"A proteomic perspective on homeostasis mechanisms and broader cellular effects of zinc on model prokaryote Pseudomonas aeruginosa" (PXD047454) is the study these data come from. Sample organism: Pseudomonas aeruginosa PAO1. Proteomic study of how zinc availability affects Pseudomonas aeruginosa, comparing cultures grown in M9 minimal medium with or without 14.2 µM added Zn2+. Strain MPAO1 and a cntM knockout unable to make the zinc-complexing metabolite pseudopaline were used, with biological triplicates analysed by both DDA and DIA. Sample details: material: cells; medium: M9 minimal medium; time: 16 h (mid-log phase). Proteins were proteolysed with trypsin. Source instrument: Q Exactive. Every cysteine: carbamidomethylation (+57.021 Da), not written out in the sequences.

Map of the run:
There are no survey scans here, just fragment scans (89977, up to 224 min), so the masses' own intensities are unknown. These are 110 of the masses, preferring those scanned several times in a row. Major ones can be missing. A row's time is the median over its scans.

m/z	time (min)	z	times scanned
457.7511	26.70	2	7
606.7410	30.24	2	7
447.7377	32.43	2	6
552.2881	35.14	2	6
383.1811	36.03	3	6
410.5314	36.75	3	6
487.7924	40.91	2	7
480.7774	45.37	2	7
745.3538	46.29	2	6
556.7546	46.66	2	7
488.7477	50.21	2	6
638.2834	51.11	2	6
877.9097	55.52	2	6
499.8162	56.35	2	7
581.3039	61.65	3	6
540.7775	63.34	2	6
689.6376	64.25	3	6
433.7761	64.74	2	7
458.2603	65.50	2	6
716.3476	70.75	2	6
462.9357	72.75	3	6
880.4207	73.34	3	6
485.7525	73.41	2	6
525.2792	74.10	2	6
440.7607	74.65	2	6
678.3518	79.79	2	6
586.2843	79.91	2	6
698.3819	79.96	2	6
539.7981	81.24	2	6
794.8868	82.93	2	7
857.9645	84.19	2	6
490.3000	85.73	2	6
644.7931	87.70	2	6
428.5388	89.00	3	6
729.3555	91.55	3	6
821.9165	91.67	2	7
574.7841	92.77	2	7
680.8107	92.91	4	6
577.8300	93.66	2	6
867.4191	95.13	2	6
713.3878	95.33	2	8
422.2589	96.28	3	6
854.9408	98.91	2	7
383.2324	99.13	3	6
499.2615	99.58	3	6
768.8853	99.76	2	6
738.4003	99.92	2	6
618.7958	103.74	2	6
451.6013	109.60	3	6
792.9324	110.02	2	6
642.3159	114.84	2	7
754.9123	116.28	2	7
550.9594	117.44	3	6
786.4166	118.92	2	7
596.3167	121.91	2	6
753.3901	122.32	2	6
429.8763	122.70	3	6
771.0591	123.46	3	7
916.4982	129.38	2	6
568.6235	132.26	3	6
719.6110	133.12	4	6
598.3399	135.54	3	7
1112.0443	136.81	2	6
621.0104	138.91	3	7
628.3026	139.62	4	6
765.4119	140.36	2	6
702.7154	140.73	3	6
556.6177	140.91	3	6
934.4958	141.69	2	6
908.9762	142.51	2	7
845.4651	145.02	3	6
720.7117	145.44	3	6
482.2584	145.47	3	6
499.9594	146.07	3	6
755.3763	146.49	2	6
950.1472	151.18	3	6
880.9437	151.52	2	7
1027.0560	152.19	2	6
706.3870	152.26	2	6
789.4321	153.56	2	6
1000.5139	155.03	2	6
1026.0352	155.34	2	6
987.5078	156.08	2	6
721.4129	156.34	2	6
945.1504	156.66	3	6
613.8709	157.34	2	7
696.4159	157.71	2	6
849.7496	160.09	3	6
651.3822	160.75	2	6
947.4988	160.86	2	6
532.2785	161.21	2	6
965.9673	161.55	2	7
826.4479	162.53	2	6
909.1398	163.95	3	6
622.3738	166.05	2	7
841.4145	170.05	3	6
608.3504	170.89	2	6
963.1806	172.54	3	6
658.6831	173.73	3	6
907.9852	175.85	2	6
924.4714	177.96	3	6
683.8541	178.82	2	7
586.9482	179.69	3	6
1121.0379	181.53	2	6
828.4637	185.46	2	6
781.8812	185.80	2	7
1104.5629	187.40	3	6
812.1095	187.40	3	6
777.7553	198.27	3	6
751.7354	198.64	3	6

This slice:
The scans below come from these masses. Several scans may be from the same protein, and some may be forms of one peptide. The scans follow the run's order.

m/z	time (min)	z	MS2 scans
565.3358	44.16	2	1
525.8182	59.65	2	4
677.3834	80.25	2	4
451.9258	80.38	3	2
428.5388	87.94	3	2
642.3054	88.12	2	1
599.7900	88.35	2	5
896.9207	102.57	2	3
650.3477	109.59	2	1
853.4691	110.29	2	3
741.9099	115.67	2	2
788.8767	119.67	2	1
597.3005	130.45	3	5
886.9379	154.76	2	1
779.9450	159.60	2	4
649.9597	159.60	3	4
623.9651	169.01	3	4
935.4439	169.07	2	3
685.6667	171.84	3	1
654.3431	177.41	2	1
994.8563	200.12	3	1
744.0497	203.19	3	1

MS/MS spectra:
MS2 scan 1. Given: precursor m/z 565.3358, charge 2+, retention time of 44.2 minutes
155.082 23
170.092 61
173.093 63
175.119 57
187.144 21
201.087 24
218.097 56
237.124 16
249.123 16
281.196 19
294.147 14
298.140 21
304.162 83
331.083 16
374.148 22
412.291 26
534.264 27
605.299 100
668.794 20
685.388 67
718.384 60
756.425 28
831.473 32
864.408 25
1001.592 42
Peak labels:
605.30 y_7
718.38 y_8
175.12 y_1
1001.59 y_11
831.47 y_9
534.26 y_6
412.29 b_4
281.20 b_3-H2O
294.15 y_7-H2O++
Putative peptide: KGIILAGGSGTR 99%
Source protein: Glucose-1-phosphate thymidylyltransferase (rmlA, Q9HU22)

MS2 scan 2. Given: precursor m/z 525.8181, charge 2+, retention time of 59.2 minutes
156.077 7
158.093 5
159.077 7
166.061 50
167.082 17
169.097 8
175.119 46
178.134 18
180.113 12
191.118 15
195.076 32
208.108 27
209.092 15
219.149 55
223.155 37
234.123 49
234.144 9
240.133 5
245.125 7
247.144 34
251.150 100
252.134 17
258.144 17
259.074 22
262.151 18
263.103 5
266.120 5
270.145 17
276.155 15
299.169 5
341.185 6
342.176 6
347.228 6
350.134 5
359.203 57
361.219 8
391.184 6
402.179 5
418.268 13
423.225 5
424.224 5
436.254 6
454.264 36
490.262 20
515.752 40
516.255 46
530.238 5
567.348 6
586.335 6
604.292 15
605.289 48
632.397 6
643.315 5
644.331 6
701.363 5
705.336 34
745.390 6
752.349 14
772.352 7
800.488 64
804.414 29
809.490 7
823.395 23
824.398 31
Peak labels:
251.15 b_2
800.49 y_8
223.16 a_2
418.27 y_4
234.14 y_2
632.40 y_6
347.23 y_3
Putative peptide: LHPATLAISK 98%
Source protein: Glucose-1-phosphate thymidylyltransferase (rmlA, Q9HU22)

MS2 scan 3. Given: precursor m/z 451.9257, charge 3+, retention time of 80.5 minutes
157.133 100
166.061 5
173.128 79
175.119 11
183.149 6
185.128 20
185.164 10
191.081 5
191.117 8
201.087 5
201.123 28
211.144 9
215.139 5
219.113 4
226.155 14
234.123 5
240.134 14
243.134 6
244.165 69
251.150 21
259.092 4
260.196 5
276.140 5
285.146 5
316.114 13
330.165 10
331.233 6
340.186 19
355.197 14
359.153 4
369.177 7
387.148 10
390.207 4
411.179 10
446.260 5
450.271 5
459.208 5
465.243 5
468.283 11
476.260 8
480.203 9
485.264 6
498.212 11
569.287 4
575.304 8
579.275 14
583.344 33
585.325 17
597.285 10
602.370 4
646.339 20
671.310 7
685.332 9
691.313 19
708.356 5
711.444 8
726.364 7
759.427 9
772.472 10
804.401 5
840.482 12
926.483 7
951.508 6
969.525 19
Peak labels:
157.13 a_2
244.17 y_2
583.34 y_5
185.13 b_2
969.53 y_8
340.19 internal PLE
585.33 y_10++
226.16 y_2-H2O
355.20 y_3-H2O
840.48 y_7
468.28 y_4-H2O
330.17 internal SLE
476.26 y_8-H2O++
711.44 y_6
951.51 y_8-H2O
485.26 y_8++
459.21 internal SLEE
Putative peptide: AISLEEKPLEPK 99%
Source protein: Glucose-1-phosphate thymidylyltransferase (rmlA, Q9HU22)

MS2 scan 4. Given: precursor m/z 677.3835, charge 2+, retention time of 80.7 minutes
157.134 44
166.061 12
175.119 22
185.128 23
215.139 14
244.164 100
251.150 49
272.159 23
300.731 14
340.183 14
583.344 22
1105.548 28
The same neutral mass as scan 3, at another charge and at about the same time. Recurring here: that scan's b_2, y_2 and y_5.
Peak labels:
244.16 y_2
157.13 a_2
185.13 b_2
272.16 b_3
583.34 y_5
Putative peptide: AISLEEKPLEPK 90%
Source protein: Glucose-1-phosphate thymidylyltransferase (rmlA, Q9HU22)

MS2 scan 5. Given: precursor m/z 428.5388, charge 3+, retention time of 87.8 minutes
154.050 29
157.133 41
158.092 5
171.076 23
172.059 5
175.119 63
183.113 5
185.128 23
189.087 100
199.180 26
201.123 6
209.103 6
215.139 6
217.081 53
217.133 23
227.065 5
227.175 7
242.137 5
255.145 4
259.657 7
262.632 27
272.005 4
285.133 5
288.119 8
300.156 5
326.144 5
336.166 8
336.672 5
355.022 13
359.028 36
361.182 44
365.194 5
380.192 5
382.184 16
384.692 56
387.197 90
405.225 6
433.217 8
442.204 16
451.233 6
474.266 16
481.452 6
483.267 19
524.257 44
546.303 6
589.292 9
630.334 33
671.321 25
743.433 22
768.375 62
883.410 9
Peak labels:
189.09 a_2
387.20 y_3
175.12 y_1
768.38 y_6
384.69 y_6++
217.08 b_2
524.26 y_4
157.13 internal AL-CO
262.63 y_4++
671.32 y_5
185.13 internal AL
442.20 y_7++
382.18 internal PFH
883.41 y_7
336.17 y_5++
288.12 b_3
285.13 internal FH
300.16 internal ALD
158.09 y_1-NH3
Putative peptide: SEALDPFHPDR 99%
Source protein: Signal recognition particle protein (ffh, Q9HXP8)

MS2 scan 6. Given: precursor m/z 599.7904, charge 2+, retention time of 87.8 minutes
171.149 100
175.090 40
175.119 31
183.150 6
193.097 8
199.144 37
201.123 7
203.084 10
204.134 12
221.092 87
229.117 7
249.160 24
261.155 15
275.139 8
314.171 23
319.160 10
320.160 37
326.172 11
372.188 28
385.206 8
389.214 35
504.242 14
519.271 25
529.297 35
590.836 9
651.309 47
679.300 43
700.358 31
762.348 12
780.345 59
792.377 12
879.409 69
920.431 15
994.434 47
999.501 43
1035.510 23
Peak labels:
171.15 internal VV-CO
221.09 b_2
780.35 y_7
651.31 y_6
199.14 internal VV
320.16 b_3
389.21 y_4
372.19 y_4-NH3
1035.51 y_10
261.16 y_3
504.24 y_5
762.35 y_7-H2O
204.13 y_2
203.08 b_2-H2O
193.10 a_2
385.21 internal GVVE
201.12 internal VE-CO
229.12 internal VE
Putative peptide: YGVVEFDQGGK 99%
Source protein: Glucose-1-phosphate thymidylyltransferase (rmlA, Q9HU22)

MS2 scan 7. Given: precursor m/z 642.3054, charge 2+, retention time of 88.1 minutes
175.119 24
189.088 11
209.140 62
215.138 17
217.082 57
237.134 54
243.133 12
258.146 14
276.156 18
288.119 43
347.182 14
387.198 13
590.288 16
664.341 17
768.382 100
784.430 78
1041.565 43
Same neutral mass as scan 5, in a different charge state and at about the same time. The peaks in common include that scan's b_2, b_3, y_1, y_3 and y_6.
Peak labels:
768.38 y_6
217.08 b_2
288.12 b_3
175.12 y_1
387.20 y_3
189.09 a_2
Putative peptide: SEALDPFHPDR 99%
Source protein: Signal recognition particle protein (ffh, Q9HXP8)

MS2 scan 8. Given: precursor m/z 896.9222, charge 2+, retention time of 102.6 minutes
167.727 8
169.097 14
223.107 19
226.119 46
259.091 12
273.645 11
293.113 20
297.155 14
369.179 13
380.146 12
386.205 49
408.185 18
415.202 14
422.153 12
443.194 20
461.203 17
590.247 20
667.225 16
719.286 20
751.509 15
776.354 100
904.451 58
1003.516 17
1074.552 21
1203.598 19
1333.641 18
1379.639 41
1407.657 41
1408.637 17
Peak labels: no ion series assigned
Putative peptide: none found

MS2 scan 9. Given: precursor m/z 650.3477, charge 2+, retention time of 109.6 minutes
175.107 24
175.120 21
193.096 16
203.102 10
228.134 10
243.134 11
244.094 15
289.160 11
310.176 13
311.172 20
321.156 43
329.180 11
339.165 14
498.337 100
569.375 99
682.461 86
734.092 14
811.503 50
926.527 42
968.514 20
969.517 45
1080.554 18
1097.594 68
Peak labels:
498.34 y_4
569.38 y_5
682.46 y_6
1097.59 y_10
811.50 y_7
926.53 y_8
175.11 a_2
175.12 y_1
243.13 internal EL
203.10 b_2
Putative peptide: TTGNDELAPLIR 99%
Source protein: 2-dehydropantoate 2-reductase (PA1752, Q9I2Y5)

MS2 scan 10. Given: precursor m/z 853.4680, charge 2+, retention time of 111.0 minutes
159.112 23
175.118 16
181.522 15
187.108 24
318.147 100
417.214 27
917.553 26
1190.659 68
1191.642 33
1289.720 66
Peak labels:
318.15 b_3
1190.66 y_11
1289.72 y_12
417.21 b_4
917.55 y_8
187.11 b_2
159.11 a_2
Putative peptide: SVMVVSADVYRPAAIK 90%
Source protein: Signal recognition particle protein (ffh, Q9HXP8)

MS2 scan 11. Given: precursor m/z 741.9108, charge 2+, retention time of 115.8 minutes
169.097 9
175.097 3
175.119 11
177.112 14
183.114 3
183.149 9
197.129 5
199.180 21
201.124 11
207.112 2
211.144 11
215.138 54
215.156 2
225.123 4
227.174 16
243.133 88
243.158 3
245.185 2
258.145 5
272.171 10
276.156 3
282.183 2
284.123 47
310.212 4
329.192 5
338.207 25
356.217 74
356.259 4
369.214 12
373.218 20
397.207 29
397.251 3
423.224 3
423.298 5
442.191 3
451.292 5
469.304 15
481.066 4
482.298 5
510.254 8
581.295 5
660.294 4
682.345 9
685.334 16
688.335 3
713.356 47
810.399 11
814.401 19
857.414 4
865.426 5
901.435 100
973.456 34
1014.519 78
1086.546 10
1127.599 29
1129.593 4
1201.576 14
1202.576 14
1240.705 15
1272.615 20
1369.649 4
Peak labels:
901.44 y_8
243.13 b_2
1014.52 y_9
356.22 b_3
215.14 a_2
713.36 y_6
1127.60 y_10
338.21 b_3-H2O
199.18 internal IL-CO
373.22 y_3
814.40 y_7
227.17 internal IL
469.30 b_4
201.12 internal IS
175.12 y_1
272.17 y_2
451.29 b_4-H2O
225.12 b_2-H2O
183.11 internal IS-H2O
442.19 internal TPQD
Putative peptide: EILIISTPQDTPR 99%
Source protein: Glucose-1-phosphate thymidylyltransferase (rmlA, Q9HU22)

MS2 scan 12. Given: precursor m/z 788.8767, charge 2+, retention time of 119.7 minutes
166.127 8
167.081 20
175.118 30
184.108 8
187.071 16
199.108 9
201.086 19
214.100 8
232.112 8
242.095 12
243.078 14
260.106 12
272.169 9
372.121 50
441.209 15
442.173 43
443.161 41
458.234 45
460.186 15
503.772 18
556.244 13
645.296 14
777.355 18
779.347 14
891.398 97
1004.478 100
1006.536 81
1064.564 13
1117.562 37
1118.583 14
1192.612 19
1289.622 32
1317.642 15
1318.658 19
Peak labels:
1004.48 y_9
891.40 y_8
372.12 b_3-NH3
458.23 y_4
442.17 b_4-H2O
443.16 b_4-NH3
1117.56 y_10
175.12 y_1
201.09 internal EA
777.36 y_7
187.07 internal GE
460.19 b_4
1317.64 y_12
441.21 y_4-NH3
243.08 b_2-NH3
556.24 b_5-NH3
260.11 b_2
242.10 b_2-H2O
199.11 internal TP
232.11 a_2
Putative peptide: QMEAIINSMTPGER 99%
Source protein: Signal recognition particle protein (ffh, Q9HXP8)

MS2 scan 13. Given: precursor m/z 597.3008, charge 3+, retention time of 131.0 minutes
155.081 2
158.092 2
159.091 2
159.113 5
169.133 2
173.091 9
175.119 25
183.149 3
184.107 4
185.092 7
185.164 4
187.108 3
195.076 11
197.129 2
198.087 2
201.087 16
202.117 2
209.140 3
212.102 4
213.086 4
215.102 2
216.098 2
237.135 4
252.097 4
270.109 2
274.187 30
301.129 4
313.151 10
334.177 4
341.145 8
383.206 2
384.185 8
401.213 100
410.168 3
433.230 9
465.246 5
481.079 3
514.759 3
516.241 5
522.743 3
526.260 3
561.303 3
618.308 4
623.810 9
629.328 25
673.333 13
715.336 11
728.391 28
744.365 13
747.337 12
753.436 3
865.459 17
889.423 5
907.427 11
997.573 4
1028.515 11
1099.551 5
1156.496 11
Peak labels:
401.21 y_3
728.39 y_6
629.33 y_5
175.12 y_1
865.46 y_7
744.37 b_8-H2O
673.33 b_7-H2O
907.43 b_9-H2O
1028.52 y_8
623.81 y_10++
433.23 y_7++
341.15 b_4-NH3
384.19 y_3-NH3
465.25 internal HVLD
1099.55 y_9
159.11 internal SV-CO
516.24 y_4
237.14 internal HV
212.10 b_2-H2O
213.09 b_2-NH3
301.13 internal YH
334.18 internal SVF
526.26 b_6-H2O
514.76 y_8++
522.74 b_10-H2O++
209.14 internal HV-CO
187.11 internal SV
202.12 a_2
383.21 y_3-H2O
270.11 b_3-NH3
216.10 internal GAS
198.09 internal GAS-H2O
158.09 y_1-NH3
Putative peptide: QTGASVFAYHVLDPER 99%
Source protein: Glucose-1-phosphate thymidylyltransferase (rmlA, Q9HU22)

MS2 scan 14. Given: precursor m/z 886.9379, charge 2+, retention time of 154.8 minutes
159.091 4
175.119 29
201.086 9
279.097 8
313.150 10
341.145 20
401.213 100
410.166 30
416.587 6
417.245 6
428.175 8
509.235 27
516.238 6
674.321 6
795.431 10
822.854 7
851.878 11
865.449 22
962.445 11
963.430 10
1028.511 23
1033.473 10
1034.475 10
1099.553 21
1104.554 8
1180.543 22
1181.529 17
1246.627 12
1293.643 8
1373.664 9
Against scan 13, this peptide measures about 17.02 Da lighter. Recurring here: scan 13's y_1, y_3, y_4, y_7, y_8 and y_9.
Peak labels:
401.21 y_3
410.17 b_5-H2O
175.12 y_1
509.24 b_6-H2O
1028.51 y_8
865.45 y_7
1099.55 y_9
341.15 b_4
1246.63 y_10
313.15 a_4
428.18 b_5
674.32 b_7
516.24 y_4
Putative peptide: [-17.0265]-QTGASVFAYHVLDPER 90%
Source protein: Glucose-1-phosphate thymidylyltransferase (rmlA, Q9HU22)

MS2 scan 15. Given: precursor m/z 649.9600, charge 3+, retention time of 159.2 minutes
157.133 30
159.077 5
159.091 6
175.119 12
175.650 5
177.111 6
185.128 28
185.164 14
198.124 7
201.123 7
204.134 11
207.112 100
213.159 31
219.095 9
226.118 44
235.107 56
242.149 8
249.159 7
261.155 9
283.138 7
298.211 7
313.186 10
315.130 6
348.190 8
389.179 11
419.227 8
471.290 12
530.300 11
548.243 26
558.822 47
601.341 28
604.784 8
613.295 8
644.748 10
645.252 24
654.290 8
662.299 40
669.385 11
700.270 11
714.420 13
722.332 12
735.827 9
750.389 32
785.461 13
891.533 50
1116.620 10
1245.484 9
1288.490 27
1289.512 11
Peak labels: no ion series assigned
Putative peptide: unidentified

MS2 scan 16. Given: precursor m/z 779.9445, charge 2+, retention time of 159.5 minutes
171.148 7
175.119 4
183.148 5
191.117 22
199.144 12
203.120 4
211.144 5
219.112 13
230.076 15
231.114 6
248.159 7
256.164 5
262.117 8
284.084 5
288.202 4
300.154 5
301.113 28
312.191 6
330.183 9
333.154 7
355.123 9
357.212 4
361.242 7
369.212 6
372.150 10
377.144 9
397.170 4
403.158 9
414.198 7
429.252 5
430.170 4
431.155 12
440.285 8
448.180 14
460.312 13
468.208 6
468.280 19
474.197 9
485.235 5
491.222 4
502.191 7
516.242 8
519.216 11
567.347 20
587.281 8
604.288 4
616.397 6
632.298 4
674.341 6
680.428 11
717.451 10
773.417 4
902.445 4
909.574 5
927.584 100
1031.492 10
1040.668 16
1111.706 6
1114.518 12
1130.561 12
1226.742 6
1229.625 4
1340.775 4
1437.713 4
Peak labels:
927.58 y_9
301.11 internal NDA
191.12 a_2
567.35 internal PLTGVV
468.28 internal PLTGV
1040.67 y_10
230.08 internal ND
448.18 b_4
460.31 y_4
219.11 b_2
431.16 b_4-NH3
519.22 b_5
717.45 y_7
377.14 internal FND
262.12 internal FN
361.24 y_3
502.19 b_5-NH3
333.15 b_3
414.20 internal NDAL
248.16 y_2
1111.71 y_11
312.19 internal PLT
369.21 internal PLTG
616.40 y_6
1226.74 y_12
183.15 internal LP-CO
211.14 internal LP
909.57 y_9-H2O
256.16 internal GVV
300.15 internal DAL
1340.78 y_13
430.17 b_4-H2O
357.21 internal TGVV
632.30 b_6
491.22 a_5
Putative peptide: AFNDALPLTGVVLTK 99%
Source protein: Signal recognition particle protein (ffh, Q9HXP8)
Probable co-eluting peptide: VVMVVEEVAADELR, charge 2, m/z 779.91; its peaks: y_1 175.12, b_2 199.14, y_2 288.20, b_3 330.18, b_4 429.25, y_6 674.34, y_7 773.42, y_9 1031.49, y_10 1130.56, y_11 1229.63

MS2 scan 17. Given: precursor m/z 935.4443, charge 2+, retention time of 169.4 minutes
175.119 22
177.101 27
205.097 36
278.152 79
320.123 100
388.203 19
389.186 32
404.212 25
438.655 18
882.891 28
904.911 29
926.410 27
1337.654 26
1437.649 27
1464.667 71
Peak labels:
320.12 b_3
278.15 y_2
1464.67 b_12
205.10 b_2
389.19 y_3-NH3
177.10 a_2
388.20 y_3-H2O
Putative peptide: GFDLEDFRDQLQQMK 90%
Source protein: Signal recognition particle protein (ffh, Q9HXP8)

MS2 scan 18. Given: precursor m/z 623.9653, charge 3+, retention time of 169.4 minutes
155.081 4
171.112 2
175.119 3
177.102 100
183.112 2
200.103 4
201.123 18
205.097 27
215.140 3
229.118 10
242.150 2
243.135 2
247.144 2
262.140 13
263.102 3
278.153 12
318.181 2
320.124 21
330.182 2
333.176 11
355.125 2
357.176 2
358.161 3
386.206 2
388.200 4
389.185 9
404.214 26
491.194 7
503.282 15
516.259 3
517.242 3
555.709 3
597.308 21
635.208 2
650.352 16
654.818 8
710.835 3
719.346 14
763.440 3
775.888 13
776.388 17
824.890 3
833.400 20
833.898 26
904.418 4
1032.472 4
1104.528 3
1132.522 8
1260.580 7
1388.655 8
The same neutral mass as scan 17, in a different charge state and at about the same time. Shared peaks include scan 17's b_2, b_3 and y_2.
Peak labels:
177.10 a_2
205.10 b_2
833.90 y_13++ M+1
597.31 y_9++
320.12 b_3
833.40 y_13++
201.12 internal DL-CO
776.39 y_12++ M+1
719.35 y_11++
775.89 y_12++
278.15 y_2
229.12 internal DL
389.19 y_3-NH3
654.82 y_10++
388.20 y_3-H2O
263.10 internal FD
517.24 y_4-NH3
710.84 y_11-NH3++
215.14 internal LE-CO
358.16 internal DLE
516.26 y_4-H2O
824.89 y_13-NH3++
242.15 internal QL
357.18 internal DQL
243.14 internal LE
Putative peptide: GFDLEDFRDQLQQMK 90%
Source protein: Signal recognition particle protein (ffh, Q9HXP8)

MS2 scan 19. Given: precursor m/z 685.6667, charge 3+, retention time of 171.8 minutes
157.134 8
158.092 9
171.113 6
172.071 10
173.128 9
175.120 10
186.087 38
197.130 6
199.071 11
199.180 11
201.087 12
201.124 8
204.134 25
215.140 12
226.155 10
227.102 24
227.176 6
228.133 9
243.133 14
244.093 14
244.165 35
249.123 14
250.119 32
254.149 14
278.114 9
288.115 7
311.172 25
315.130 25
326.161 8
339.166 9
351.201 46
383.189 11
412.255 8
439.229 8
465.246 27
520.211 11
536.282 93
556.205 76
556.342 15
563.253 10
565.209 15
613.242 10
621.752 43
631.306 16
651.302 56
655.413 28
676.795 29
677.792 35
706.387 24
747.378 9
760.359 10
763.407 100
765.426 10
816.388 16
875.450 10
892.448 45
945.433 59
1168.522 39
Peak labels: no ion series assigned
Putative peptide: unassigned

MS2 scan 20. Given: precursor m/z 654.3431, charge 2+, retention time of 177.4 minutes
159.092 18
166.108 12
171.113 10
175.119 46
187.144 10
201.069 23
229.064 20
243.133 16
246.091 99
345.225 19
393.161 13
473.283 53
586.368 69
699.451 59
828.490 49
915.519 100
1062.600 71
Peak labels:
915.52 y_8
246.09 b_2
1062.60 y_9
586.37 y_5
699.45 y_6
473.28 y_4
828.49 y_7
175.12 y_1
229.06 b_2-NH3
345.23 y_3
243.13 internal EL
393.16 b_3
171.11 internal AV
Putative peptide: MNFSELIQAVR 99%
Source protein: Acyl-CoA thioesterase II (PA2871, Q9HZX5)

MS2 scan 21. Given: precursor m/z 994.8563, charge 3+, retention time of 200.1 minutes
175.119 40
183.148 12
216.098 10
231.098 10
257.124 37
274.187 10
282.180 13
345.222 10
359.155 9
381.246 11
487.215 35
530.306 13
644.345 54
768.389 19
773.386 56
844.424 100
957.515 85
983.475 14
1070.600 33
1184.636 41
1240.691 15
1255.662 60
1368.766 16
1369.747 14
Peak labels:
844.42 y_8
957.52 y_9
1255.66 y_12
773.39 y_7
644.35 y_6
1184.64 y_11
175.12 y_1
257.12 internal QQ
487.22 b_4
1070.60 y_10
768.39 b_7
1368.77 y_13
282.18 internal PIA
530.31 y_5
381.25 internal PIAV
231.10 b_2
345.22 y_3
274.19 y_2
359.16 b_3
Putative peptide: TEQQPIAVLGGGSFGTAIANLLAENGQAVR 99%
Source protein: Glycerol-3-phosphate dehydrogenase [NAD(P)+] (gpsA, Q9I3A8)

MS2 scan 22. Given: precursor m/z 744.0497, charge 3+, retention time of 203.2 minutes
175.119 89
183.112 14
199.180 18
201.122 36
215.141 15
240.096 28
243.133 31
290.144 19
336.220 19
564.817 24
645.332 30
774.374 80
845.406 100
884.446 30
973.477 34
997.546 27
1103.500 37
Peak labels:
845.41 y_7
175.12 y_1
774.37 y_6
201.12 internal LS
973.48 y_8
243.13 internal IE
645.33 y_5
884.45 b_9-H2O
997.55 b_10-H2O
290.14 y_2
199.18 a_2
215.14 internal IE-CO
183.11 internal LS-H2O
Putative peptide: ILGM[+15.9949]GDVLSLIEQAEQNLDR 90%
Source protein: Signal recognition particle protein (ffh, Q9HXP8)

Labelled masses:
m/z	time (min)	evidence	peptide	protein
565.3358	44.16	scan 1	KGIILAGGSGTR	rmlA
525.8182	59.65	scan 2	LHPATLAISK	rmlA
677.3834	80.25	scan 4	AISLEEKPLEPK	rmlA
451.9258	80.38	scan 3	AISLEEKPLEPK	rmlA
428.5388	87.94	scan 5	SEALDPFHPDR	ffh
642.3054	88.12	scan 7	SEALDPFHPDR	ffh
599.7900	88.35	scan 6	YGVVEFDQGGK	rmlA
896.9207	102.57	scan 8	unassigned	-
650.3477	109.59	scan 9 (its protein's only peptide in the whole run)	TTGNDELAPLIR	2-dehydropantoate 2-reductase (Q9I2Y5) (rests on one peptide)
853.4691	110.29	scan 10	SVMVVSADVYRPAAIK	ffh
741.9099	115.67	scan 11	EILIISTPQDTPR	rmlA
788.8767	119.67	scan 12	QMEAIINSMTPGER	ffh
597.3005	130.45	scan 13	QTGASVFAYHVLDPER	rmlA
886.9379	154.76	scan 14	[-17.0265]-QTGASVFAYHVLDPER	rmlA
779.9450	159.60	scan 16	AFNDALPLTGVVLTK	ffh
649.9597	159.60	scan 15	unassigned	-
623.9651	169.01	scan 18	GFDLEDFRDQLQQMK	ffh
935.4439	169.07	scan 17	GFDLEDFRDQLQQMK	ffh
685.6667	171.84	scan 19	unassigned	-
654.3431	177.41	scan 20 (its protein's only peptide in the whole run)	MNFSELIQAVR	Acyl-CoA thioesterase II (Q9HZX5) (rests on one peptide)
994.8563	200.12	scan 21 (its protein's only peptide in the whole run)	TEQQPIAVLGGGSFGTAIANLLAENGQAVR	gpsA (rests on one peptide)
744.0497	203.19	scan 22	ILGM[+15.9949]GDVLSLIEQAEQNLDR	ffh

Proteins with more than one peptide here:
- Scans 1, 2, 3, 4, 6, 11, 13 and 14: 6 peptides of Glucose-1-phosphate thymidylyltransferase (rmlA, Q9HU22). These scans cover residues 4-25, 50-62 and 129-167 of its 293 residues.
- Scans 5, 7, 10, 12, 16, 17, 18 and 22: 6 peptides of Signal recognition particle protein (ffh, Q9HXP8). These scans cover residues 131-146, 235-249, 279-289, 294-313, 328-342 and 378-391 of its 457 residues.